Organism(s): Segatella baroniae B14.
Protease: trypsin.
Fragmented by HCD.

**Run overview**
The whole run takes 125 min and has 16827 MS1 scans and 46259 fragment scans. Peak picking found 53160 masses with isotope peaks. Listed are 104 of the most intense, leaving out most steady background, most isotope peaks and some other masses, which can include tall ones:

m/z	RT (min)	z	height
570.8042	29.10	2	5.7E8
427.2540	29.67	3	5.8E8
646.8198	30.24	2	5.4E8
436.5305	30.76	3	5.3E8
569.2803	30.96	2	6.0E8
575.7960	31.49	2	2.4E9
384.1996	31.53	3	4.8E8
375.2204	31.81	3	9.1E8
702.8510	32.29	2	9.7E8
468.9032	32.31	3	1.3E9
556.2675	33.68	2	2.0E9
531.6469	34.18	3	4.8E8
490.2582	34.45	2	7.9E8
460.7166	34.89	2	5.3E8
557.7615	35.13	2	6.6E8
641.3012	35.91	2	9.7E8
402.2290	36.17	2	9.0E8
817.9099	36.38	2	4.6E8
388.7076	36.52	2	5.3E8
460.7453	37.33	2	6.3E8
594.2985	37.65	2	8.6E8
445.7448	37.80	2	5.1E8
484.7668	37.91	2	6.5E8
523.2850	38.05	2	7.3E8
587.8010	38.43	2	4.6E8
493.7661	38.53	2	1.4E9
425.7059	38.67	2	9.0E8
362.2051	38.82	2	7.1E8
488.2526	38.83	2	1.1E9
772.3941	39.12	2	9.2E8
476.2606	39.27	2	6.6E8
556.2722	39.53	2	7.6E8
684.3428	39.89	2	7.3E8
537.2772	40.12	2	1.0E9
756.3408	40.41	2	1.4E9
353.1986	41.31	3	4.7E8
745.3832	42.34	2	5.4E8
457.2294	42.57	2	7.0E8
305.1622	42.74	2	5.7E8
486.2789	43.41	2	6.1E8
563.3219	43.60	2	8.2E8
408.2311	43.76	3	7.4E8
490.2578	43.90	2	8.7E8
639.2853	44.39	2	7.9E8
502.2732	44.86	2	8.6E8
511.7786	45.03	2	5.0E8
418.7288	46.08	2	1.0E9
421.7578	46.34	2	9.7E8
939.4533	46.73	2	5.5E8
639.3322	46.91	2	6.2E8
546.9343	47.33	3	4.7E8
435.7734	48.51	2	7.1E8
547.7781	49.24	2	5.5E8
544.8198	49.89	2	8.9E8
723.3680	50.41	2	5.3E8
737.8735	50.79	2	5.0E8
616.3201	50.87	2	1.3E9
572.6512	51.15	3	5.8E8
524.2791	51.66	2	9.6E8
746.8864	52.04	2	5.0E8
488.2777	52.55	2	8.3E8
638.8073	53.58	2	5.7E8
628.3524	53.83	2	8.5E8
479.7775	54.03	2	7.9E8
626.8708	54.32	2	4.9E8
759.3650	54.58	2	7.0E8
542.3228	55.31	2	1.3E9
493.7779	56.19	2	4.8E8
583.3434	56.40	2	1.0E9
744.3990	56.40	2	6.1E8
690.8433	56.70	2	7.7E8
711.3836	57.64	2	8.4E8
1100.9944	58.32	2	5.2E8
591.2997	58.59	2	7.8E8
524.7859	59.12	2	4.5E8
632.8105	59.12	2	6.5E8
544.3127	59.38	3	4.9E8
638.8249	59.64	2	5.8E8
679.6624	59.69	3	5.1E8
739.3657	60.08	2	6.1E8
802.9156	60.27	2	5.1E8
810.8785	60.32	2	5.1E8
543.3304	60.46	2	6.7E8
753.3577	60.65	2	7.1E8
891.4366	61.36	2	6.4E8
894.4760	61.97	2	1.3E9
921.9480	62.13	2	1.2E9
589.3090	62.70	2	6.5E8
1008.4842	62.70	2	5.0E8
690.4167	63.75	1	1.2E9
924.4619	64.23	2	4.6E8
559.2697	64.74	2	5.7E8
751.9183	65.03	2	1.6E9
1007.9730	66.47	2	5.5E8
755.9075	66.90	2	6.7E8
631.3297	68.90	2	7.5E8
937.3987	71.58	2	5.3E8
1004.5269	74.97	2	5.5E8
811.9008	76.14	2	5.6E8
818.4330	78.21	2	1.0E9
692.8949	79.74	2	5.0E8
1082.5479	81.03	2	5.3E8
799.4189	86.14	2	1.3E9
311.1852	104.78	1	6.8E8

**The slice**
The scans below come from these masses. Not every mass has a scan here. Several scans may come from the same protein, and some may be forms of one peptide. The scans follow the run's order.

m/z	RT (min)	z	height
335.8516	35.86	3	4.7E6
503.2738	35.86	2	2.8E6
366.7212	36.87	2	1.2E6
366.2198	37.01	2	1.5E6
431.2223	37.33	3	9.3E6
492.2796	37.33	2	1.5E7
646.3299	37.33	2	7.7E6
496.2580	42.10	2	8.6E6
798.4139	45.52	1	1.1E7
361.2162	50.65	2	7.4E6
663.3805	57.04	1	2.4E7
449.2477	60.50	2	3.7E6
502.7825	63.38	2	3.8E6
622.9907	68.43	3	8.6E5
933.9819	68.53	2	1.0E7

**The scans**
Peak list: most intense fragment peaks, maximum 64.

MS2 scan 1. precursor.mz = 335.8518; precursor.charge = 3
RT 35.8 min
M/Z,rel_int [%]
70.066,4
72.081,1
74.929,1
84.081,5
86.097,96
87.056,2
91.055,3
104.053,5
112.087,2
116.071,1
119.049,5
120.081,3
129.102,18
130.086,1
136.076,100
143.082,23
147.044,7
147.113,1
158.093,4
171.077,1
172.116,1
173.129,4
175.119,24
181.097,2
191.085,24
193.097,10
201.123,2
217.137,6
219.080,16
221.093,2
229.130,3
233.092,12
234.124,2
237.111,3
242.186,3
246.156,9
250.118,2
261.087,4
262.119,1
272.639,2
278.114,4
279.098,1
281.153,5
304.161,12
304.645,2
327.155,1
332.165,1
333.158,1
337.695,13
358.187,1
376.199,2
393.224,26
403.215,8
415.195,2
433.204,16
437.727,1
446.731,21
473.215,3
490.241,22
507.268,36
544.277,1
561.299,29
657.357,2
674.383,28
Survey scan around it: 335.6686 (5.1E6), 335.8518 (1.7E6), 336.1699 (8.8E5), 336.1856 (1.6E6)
Peptide call: ISMLKEER [confident]
Protein: Putative 5-nucleotidase (PBR_1110, D8E020, Segatella baroniae)
Peak labels: {"imm(K-NH3)": 84.08, "imm(L/I)": 86.10, "imm(M)": 104.05, "imm(R-NH3)": 112.09, "y_1-NH3": 158.09, "a_2": 173.13, "y_1": 175.12, "internal-SM-CO": 191.09, "b_2": 201.12, "internal-SM": 219.08, "internal-LK": 242.19, "y_4-NH3^2": 272.64, "y_4^2": 281.15, "y_2": 304.16, "b_3": 332.17, "y_5^2": 337.70, "y_6^2": 403.22, "y_3-H2O": 415.20, "y_3": 433.20, "y_7-H2O^2": 437.73, "y_7^2": 446.73, "y_4-NH3": 544.28, "y_4": 561.30, "y_5-NH3": 657.36, "y_5": 674.38}

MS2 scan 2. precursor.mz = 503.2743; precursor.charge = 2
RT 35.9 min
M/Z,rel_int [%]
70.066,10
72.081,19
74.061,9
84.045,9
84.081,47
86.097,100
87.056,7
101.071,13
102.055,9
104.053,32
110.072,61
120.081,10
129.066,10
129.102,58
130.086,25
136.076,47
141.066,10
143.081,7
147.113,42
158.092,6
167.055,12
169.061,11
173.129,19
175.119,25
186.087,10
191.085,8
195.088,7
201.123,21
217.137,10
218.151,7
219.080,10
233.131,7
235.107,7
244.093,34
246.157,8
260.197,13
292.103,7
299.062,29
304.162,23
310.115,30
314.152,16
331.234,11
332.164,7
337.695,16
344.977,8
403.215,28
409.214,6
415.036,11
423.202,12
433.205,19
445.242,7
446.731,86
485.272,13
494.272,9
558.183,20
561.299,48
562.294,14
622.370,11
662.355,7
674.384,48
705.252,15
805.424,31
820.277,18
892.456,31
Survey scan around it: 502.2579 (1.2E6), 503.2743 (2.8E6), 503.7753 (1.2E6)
The same neutral mass as scan 1, in a different charge state and at about the same time. Recurring here: that scan's y_1, y_2, y_3, y_4, y_5, y_5^2, y_6^2 and y_7^2.
Peptide call: ISMLKEER [confident]
Protein: Putative 5-nucleotidase (PBR_1110, D8E020, Segatella baroniae)
Peak labels: {"imm(E-H2O)": 84.05, "imm(K-NH3)": 84.08, "imm(L/I)": 86.10, "imm(E)": 102.06, "imm(M)": 104.05, "y_1-NH3": 158.09, "a_2": 173.13, "y_1": 175.12, "internal-SM-CO": 191.09, "b_2": 201.12, "internal-SM": 219.08, "y_2": 304.16, "b_3-H2O": 314.15, "b_3": 332.16, "y_5^2": 337.70, "y_6^2": 403.22, "y_3": 433.21, "y_7^2": 446.73, "precursor-H2O^2": 494.27, "y_4": 561.30, "y_5": 674.38, "y_6": 805.42, "y_7": 892.46}

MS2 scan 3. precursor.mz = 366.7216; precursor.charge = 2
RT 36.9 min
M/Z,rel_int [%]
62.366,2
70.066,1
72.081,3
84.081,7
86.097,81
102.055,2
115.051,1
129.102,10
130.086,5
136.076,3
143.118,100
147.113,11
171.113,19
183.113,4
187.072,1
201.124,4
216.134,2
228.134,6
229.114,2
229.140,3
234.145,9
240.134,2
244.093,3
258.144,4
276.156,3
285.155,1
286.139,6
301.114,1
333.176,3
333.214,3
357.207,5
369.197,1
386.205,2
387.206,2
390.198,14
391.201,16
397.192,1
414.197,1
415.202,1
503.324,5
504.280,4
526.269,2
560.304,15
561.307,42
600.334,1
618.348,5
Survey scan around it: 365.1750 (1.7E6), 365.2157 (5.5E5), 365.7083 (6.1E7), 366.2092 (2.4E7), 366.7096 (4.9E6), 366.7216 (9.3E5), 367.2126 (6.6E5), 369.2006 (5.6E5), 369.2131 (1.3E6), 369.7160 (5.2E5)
Peptide call: LDGLVSK at M+1 [probable]
Protein: Putative 5-nucleotidase (PBR_1110, D8E020, Segatella baroniae)
Peak labels: {"imm(V)": 72.08, "imm(K-NH3)": 84.08, "imm(L/I)": 86.10, "y_1-H2O": 129.10, "y_1-NH3": 130.09, "y_1": 147.11, "a_2": 201.12, "y_2-H2O": 216.13, "b_2": 229.11, "y_2": 234.15, "a_3": 258.14, "b_3": 286.14, "y_3": 333.21, "precursor-H2O^2": 357.21, "y_5": 503.32, "y_6-H2O": 600.33, "y_6": 618.35}

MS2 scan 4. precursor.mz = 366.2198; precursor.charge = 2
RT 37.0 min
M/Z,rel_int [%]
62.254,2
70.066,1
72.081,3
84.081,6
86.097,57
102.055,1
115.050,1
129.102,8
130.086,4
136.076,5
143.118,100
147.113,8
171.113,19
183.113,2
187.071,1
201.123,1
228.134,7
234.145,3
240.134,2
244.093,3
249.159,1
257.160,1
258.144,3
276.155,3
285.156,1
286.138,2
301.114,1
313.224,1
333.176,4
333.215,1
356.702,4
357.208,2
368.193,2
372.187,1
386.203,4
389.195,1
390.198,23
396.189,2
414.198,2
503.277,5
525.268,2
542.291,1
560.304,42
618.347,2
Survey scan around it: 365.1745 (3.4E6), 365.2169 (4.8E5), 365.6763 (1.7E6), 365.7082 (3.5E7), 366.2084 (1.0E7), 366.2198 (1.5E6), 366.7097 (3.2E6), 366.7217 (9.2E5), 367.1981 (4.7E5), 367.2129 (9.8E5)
Peptide call: LDGLVSK [likely]
Protein: Putative 5-nucleotidase (PBR_1110, D8E020, Segatella baroniae), if the peptide is right
Peak labels: {"imm(V)": 72.08, "imm(K-NH3)": 84.08, "imm(L/I)": 86.10, "y_1-H2O": 129.10, "y_1-NH3": 130.09, "y_1": 147.11, "a_2": 201.12, "y_2": 234.15, "a_3": 258.14, "b_3": 286.14, "y_3": 333.22, "y_6": 618.35}

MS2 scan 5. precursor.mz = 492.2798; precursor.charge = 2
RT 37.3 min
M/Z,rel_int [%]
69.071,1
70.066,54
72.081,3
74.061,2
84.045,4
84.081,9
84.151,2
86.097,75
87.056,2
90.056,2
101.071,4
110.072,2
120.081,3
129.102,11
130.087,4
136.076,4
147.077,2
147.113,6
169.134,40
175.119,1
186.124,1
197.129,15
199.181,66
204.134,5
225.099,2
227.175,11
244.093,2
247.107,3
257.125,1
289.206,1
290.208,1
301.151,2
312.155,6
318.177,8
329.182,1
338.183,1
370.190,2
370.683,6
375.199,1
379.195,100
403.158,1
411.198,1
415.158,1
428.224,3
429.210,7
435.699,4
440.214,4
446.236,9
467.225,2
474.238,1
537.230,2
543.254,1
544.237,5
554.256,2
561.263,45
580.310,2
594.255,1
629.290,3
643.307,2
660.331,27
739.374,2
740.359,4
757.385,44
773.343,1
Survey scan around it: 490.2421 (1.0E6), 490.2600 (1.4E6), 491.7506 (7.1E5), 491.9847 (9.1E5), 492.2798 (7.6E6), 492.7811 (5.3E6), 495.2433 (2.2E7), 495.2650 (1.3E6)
Peptide call: LIPVDQNGK [confident]
Protein: Putative 5-nucleotidase (PBR_1110, D8E020, Segatella baroniae)
Peak labels: {"imm(P)": 70.07, "imm(V)": 72.08, "imm(Q-NH3)": 84.05, "imm(K-NH3)": 84.08, "imm(L/I)": 86.10, "imm(N)": 87.06, "imm(Q)": 101.07, "y_1-H2O": 129.10, "y_1-NH3": 130.09, "y_1": 147.11, "internal-PV-CO": 169.13, "y_2-H2O": 186.12, "internal-PV": 197.13, "a_2": 199.18, "y_2": 204.13, "b_2": 227.18, "internal-DQ": 244.09, "y_3-NH3": 301.15, "internal-PVD": 312.16, "y_3": 318.18, "y_7-H2O^2": 370.19, "y_7-NH3^2": 370.68, "y_7^2": 379.20, "internal-DQNG": 415.16, "y_4-H2O": 428.22, "y_4-NH3": 429.21, "internal-PVDQ": 440.21, "y_4": 446.24, "y_5-H2O": 543.25, "y_5-NH3": 544.24, "internal-PVDQN": 554.26, "y_5": 561.26, "y_6-NH3": 643.31, "y_6": 660.33, "y_7-H2O": 739.37, "y_7-NH3": 740.36, "y_7": 757.39}

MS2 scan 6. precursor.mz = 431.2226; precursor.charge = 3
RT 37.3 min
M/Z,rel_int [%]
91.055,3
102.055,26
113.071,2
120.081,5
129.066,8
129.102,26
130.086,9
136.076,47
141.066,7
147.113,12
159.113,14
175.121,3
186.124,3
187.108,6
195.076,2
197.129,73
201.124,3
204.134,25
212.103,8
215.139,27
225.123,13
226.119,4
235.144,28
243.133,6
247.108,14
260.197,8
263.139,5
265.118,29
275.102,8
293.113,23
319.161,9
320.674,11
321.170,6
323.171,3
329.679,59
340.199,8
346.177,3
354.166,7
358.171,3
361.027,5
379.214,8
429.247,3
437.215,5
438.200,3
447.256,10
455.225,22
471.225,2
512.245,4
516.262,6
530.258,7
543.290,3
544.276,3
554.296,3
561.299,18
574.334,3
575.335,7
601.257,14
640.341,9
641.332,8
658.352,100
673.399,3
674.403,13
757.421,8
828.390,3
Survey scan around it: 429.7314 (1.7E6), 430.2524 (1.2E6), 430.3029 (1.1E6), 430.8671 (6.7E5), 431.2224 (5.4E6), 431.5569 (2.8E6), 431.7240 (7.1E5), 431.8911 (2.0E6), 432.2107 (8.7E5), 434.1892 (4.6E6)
Peptide call: ELEYVPNKDGK [confident]
Protein: Putative 5-nucleotidase (PBR_1110, D8E020, Segatella baroniae)
Peak labels: {"a_1": 102.06, "y_1-H2O": 129.10, "y_1-NH3": 130.09, "imm(Y)": 136.08, "y_1": 147.11, "y_2-H2O": 186.12, "y_2-NH3": 187.11, "internal-VP": 197.13, "y_2": 204.13, "internal-PN": 212.10, "a_2": 215.14, "b_2-H2O": 225.12, "internal-YV-CO": 235.14, "b_2": 243.13, "internal-YV": 263.14, "internal-EY-CO": 265.12, "internal-EY-H2O": 275.10, "internal-EY": 293.11, "y_3": 319.16, "y_6-H2O^2": 320.67, "y_6-NH3^2": 321.17, "y_6^2": 329.68, "internal-PNK": 340.20, "b_3-H2O": 354.17, "internal-NKD": 358.17, "y_7^2": 379.21, "y_4-H2O": 429.25, "y_4": 447.26, "internal-PNKD": 455.23, "internal-PNKDG": 512.25, "y_9-H2O^2": 516.26, "y_5-H2O": 543.29, "y_5-NH3": 544.28, "y_5": 561.30, "y_6-H2O": 640.34, "y_6": 658.35, "y_7": 757.42}

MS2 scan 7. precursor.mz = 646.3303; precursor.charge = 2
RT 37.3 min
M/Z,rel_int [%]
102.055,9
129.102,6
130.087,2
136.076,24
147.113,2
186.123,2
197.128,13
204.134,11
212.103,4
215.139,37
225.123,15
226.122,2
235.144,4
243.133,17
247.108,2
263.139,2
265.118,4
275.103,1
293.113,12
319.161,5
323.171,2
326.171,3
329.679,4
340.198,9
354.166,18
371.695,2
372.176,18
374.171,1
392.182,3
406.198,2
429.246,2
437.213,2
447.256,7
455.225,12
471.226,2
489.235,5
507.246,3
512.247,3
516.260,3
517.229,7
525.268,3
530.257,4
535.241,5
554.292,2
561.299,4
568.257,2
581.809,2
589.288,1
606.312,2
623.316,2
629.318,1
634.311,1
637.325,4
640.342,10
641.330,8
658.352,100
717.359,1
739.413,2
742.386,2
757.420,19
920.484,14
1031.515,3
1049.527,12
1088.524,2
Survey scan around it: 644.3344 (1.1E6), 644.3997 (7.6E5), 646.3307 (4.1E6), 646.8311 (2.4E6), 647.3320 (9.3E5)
The same neutral mass as scan 6, at another charge and at about the same time. Recurring here: that scan's y_1, y_2, y_3, y_4, y_5, y_6, y_6^2 and y_7.
Peptide call: ELEYVPNKDGK [confident]
Protein: Putative 5-nucleotidase (PBR_1110, D8E020, Segatella baroniae)
Peak labels: {"a_1": 102.06, "y_1-H2O": 129.10, "y_1-NH3": 130.09, "imm(Y)": 136.08, "y_1": 147.11, "y_2-H2O": 186.12, "internal-VP": 197.13, "y_2": 204.13, "internal-PN": 212.10, "a_2": 215.14, "b_2-H2O": 225.12, "internal-YV-CO": 235.14, "b_2": 243.13, "internal-YV": 263.14, "internal-EY-CO": 265.12, "internal-EY-H2O": 275.10, "internal-EY": 293.11, "y_3": 319.16, "y_6^2": 329.68, "internal-PNK": 340.20, "b_3-H2O": 354.17, "b_3": 372.18, "internal-EYV-H2O": 374.17, "internal-EYV": 392.18, "internal-LEY": 406.20, "y_4-H2O": 429.25, "y_4": 447.26, "internal-PNKD": 455.23, "internal-EYVP": 489.24, "a_4": 507.25, "internal-PNKDG": 512.25, "y_9-H2O^2": 516.26, "b_4-H2O": 517.23, "y_9^2": 525.27, "b_4": 535.24, "y_5": 561.30, "y_10^2": 581.81, "a_5": 606.31, "b_5": 634.31, "precursor-H2O^2": 637.33, "y_6-H2O": 640.34, "y_6-NH3": 641.33, "y_6": 658.35, "y_7-H2O": 739.41, "y_7": 757.42, "y_8": 920.48, "y_9-H2O": 1031.52, "y_9": 1049.53, "b_9": 1088.52}

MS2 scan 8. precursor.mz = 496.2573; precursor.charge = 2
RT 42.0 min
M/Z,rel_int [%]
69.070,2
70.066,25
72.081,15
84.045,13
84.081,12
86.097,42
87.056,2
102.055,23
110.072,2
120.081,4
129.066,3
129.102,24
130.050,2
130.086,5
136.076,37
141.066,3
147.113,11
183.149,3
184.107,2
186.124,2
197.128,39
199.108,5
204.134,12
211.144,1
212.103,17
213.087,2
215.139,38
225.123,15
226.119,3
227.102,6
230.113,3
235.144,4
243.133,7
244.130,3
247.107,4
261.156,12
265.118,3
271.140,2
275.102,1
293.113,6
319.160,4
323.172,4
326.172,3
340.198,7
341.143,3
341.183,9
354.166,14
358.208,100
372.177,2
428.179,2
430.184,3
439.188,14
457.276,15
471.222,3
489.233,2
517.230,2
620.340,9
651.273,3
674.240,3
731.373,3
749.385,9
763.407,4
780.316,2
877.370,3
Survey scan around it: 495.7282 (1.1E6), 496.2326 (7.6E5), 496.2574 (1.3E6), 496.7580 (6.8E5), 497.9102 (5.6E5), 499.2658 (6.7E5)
Against scan 6, this peptide measures about 300.15 Da lighter. The peaks in common include that scan's b_2 and y_1. Moved by the same mass: scan 6's y_5 to 261.16 (y_2 here), y_6 to 358.21 (y_3 here), y_7 to 457.28 (y_4 here).
Peptide call: ELEYVPNK [confident]
Protein: Putative 5-nucleotidase (PBR_1110, D8E020, Segatella baroniae)
Peak labels: {"imm(P)": 70.07, "imm(V)": 72.08, "imm(E-H2O)": 84.05, "imm(K-NH3)": 84.08, "imm(L/I)": 86.10, "imm(N)": 87.06, "a_1": 102.06, "y_1-H2O": 129.10, "y_1-NH3": 130.09, "imm(Y)": 136.08, "y_1": 147.11, "internal-PN-CO": 184.11, "internal-VP": 197.13, "internal-PN": 212.10, "a_2": 215.14, "b_2-H2O": 225.12, "b_2": 243.13, "y_2-NH3": 244.13, "y_2": 261.16, "internal-EY-CO": 265.12, "internal-EY-H2O": 275.10, "internal-EY": 293.11, "y_3-H2O": 340.20, "y_3-NH3": 341.18, "b_3-H2O": 354.17, "y_3": 358.21, "b_3": 372.18, "y_4": 457.28, "internal-EYVP": 489.23, "b_4-H2O": 517.23, "y_5": 620.34, "y_6": 749.39}

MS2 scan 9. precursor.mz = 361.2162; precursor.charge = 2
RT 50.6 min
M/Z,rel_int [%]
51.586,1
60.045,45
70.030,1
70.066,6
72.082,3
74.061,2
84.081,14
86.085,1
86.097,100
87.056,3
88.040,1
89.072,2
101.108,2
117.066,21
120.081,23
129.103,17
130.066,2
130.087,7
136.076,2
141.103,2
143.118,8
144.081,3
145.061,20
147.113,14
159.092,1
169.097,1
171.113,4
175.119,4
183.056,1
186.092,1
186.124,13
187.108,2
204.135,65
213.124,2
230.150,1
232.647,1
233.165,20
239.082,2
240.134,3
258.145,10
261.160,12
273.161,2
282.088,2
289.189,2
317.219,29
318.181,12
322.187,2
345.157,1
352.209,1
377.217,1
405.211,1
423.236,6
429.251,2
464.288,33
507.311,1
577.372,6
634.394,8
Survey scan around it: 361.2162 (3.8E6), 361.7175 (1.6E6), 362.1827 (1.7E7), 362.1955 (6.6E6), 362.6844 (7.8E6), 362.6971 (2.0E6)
Peptide call: SGLFIGK [confident]
Protein: Putative 5-nucleotidase (PBR_1110, D8E020, Segatella baroniae)
Peak labels: {"a_1": 60.05, "imm(K-NH3)": 84.08, "imm(L/I)": 86.10, "imm(K)": 101.11, "a_2": 117.07, "imm(F)": 120.08, "y_1-H2O": 129.10, "y_1-NH3": 130.09, "internal-GL-CO": 143.12, "b_2": 145.06, "y_1": 147.11, "internal-GL": 171.11, "y_2-H2O": 186.12, "y_2-NH3": 187.11, "y_2": 204.14, "a_3": 230.15, "y_4^2": 232.65, "internal-LF-CO": 233.17, "b_3-H2O": 240.13, "b_3": 258.15, "internal-LF": 261.16, "y_5^2": 289.19, "y_3": 317.22, "internal-GLF": 318.18, "precursor-H2O^2": 352.21, "a_4": 377.22, "b_4": 405.21, "y_4": 464.29, "y_5": 577.37, "y_6": 634.39}

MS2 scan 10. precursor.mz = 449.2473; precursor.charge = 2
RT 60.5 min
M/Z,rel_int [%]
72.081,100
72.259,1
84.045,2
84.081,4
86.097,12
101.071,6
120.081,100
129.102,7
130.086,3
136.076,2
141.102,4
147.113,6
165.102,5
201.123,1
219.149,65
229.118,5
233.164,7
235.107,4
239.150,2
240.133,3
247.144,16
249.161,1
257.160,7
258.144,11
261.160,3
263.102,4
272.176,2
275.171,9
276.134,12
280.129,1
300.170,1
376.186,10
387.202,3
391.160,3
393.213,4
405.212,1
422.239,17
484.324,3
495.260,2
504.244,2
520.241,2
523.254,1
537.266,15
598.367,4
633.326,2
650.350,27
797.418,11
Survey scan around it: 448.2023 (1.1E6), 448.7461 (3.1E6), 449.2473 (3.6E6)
Peptide call: VFLDFQK at M+1 [confident]
Protein: Putative 5-nucleotidase (PBR_1110, D8E020, Segatella baroniae)
Peak labels: {"imm(V)": 72.08, "imm(Q-NH3)": 84.05, "imm(K-NH3)": 84.08, "imm(L/I)": 86.10, "imm(Q)": 101.07, "imm(F)": 120.08, "y_1-H2O": 129.10, "y_1-NH3": 130.09, "y_1": 147.11, "internal-LD-CO": 201.12, "a_2": 219.15, "internal-LD": 229.12, "internal-FL-CO": 233.16, "internal-DF-CO": 235.11, "b_2": 247.14, "y_2-H2O": 257.16, "y_2-NH3": 258.14, "internal-FL": 261.16, "internal-DF": 263.10, "y_2": 275.17, "internal-FQ": 276.13, "internal-FLD": 376.19, "internal-DFQ": 391.16, "y_3-NH3": 405.21, "y_3": 422.24, "internal-LDFQ": 504.24, "y_4-NH3": 520.24, "internal-FLDF": 523.25, "y_4": 537.27, "y_5-NH3": 633.33, "y_5": 650.35, "y_6": 797.42}

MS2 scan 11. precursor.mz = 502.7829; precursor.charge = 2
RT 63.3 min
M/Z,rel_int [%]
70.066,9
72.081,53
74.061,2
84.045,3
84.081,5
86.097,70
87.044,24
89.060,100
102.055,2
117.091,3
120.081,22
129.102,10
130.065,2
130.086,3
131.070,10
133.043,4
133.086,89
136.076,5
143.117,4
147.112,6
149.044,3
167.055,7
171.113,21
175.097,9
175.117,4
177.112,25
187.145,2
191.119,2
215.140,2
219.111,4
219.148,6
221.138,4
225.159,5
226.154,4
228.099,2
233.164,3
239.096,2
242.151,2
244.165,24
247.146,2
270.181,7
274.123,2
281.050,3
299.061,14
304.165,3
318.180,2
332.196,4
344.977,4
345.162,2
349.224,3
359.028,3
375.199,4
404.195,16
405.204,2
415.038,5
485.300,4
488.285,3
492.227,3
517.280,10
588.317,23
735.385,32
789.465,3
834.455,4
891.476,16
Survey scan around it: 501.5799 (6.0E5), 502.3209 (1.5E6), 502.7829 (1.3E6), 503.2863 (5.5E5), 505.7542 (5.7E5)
Peptide call: IGVFALC(+57.02)PK [confident]
Protein: Putative 5-nucleotidase (PBR_1110, D8E020, Segatella baroniae)
Peak labels: {"imm(P)": 70.07, "imm(V)": 72.08, "imm(K-NH3)": 84.08, "imm(L/I)": 86.10, "imm(F)": 120.08, "y_1-H2O": 129.10, "y_1-NH3": 130.09, "imm(C(cam))": 133.04, "a_2": 143.12, "y_1": 147.11, "b_2": 171.11, "internal-FA-CO": 191.12, "internal-FA": 219.11, "internal-VF-CO": 219.15, "y_2-H2O": 226.15, "y_2": 244.17, "internal-VF": 247.15, "b_3": 270.18, "internal-LC(+57.02)": 274.12, "internal-GVF": 304.17, "internal-VFA": 318.18, "internal-FAL": 332.20, "internal-GVFA": 375.20, "y_3": 404.20, "b_5": 488.29, "internal-FALC(+57.02)": 492.23, "y_4": 517.28, "y_5": 588.32, "y_6": 735.39, "y_7": 834.46, "y_8": 891.48}

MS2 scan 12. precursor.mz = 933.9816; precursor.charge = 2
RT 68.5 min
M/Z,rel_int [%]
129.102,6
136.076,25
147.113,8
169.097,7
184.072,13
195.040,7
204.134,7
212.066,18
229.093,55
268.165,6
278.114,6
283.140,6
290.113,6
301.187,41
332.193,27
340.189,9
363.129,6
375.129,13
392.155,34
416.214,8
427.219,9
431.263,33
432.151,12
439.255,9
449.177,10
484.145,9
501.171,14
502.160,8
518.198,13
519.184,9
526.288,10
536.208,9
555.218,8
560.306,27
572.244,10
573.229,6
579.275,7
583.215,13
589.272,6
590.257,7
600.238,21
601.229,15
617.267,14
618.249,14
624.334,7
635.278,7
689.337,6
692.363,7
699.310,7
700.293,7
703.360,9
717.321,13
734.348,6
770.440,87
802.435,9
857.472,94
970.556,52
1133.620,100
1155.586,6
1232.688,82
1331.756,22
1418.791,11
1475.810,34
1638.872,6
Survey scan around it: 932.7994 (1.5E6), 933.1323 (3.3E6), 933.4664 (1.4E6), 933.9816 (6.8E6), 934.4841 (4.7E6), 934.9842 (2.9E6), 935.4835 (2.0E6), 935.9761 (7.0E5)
Peptide call: NNYGSVVYLSPIEVGQK [confident]
Protein: Putative 5-nucleotidase (PBR_1110, D8E020, Segatella baroniae)
Peak labels: {"y_1-H2O": 129.10, "imm(Y)": 136.08, "y_1": 147.11, "b_2-NH3": 212.07, "b_2": 229.09, "internal-NY": 278.11, "y_3": 332.19, "internal-PIE": 340.19, "b_3-NH3": 375.13, "b_3": 392.16, "internal-SPIE": 427.22, "y_4": 431.26, "b_4-NH3": 432.15, "internal-PIEV": 439.26, "b_4": 449.18, "b_5-H2O": 518.20, "b_5-NH3": 519.18, "b_5": 536.21, "y_5": 560.31, "b_6-H2O": 617.27, "b_6-NH3": 618.25, "internal-PIEVGQ": 624.33, "b_6": 635.28, "b_7-NH3": 717.32, "b_7": 734.35, "y_7": 770.44, "y_8": 857.47, "y_9": 970.56, "y_10": 1133.62, "y_11": 1232.69, "y_12": 1331.76, "y_13": 1418.79, "y_14": 1475.81, "y_15": 1638.87}

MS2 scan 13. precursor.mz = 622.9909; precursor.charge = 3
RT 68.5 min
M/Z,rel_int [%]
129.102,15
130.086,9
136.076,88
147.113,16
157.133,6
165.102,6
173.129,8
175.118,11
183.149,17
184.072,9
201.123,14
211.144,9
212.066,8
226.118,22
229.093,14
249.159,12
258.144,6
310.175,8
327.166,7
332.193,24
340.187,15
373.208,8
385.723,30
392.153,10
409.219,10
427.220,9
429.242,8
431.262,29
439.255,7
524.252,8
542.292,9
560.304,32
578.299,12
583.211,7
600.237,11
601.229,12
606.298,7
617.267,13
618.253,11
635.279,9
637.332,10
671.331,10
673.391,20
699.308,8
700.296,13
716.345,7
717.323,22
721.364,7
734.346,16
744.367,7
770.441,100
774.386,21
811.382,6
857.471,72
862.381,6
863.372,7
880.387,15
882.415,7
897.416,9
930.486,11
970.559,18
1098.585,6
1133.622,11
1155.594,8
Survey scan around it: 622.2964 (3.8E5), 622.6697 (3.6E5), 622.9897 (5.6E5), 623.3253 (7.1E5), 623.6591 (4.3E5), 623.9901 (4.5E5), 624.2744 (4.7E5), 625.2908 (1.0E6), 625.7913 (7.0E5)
The same neutral mass as scan 12, in a different charge state and at about the same time. Recurring here: that scan's y_1, y_3, y_4, y_5, y_7, y_8, y_9 and y_10.
Peptide call: NNYGSVVYLSPIEVGQK [confident]
Protein: Putative 5-nucleotidase (PBR_1110, D8E020, Segatella baroniae)
Peak labels: {"y_1-H2O": 129.10, "y_1-NH3": 130.09, "imm(Y)": 136.08, "y_1": 147.11, "internal-LS-CO": 173.13, "internal-PI-CO": 183.15, "internal-LS": 201.12, "internal-PI": 211.14, "b_2-NH3": 212.07, "b_2": 229.09, "y_2-NH3": 258.14, "y_3": 332.19, "internal-PIE": 340.19, "y_7^2": 385.72, "b_3": 392.15, "internal-SPIE": 427.22, "y_8^2": 429.24, "y_4": 431.26, "internal-PIEV": 439.26, "y_5-H2O": 542.29, "y_5": 560.30, "b_6-H2O": 617.27, "b_6-NH3": 618.25, "b_6": 635.28, "y_6": 673.39, "b_7-NH3": 717.32, "b_7": 734.35, "y_7": 770.44, "y_8": 857.47, "b_8-NH3": 880.39, "b_8": 897.42, "y_9": 970.56, "y_10": 1133.62}

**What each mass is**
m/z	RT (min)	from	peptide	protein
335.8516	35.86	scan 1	ISMLKEER	Putative 5-nucleotidase (D8E020)
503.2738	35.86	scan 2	ISMLKEER	Putative 5-nucleotidase (D8E020)
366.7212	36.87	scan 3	LDGLVSK at M+1	Putative 5-nucleotidase (D8E020)
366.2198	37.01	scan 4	LDGLVSK (uncertain)	Putative 5-nucleotidase (D8E020), if the peptide is right
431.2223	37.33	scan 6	ELEYVPNKDGK	Putative 5-nucleotidase (D8E020)
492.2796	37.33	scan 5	LIPVDQNGK	Putative 5-nucleotidase (D8E020)
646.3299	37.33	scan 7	ELEYVPNKDGK	Putative 5-nucleotidase (D8E020)
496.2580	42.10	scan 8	ELEYVPNK	Putative 5-nucleotidase (D8E020)
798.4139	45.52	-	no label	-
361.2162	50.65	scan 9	SGLFIGK	Putative 5-nucleotidase (D8E020)
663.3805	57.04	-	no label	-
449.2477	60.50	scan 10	VFLDFQK at M+1	Putative 5-nucleotidase (D8E020)
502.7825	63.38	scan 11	IGVFALC(+57.02)PK	Putative 5-nucleotidase (D8E020)
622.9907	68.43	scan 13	NNYGSVVYLSPIEVGQK	Putative 5-nucleotidase (D8E020)
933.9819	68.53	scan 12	NNYGSVVYLSPIEVGQK	Putative 5-nucleotidase (D8E020)

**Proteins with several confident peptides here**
- Scans 1, 2, 3, 5, 6, 7, 8, 9, 10, 11, 12 and 13: 9 peptides of Putative 5-nucleotidase (PBR_1110, D8E020, Segatella baroniae). These scans cover residues 68-75, 170-202 and 255-288 of its 289 residues. Scan 4 may belong here too.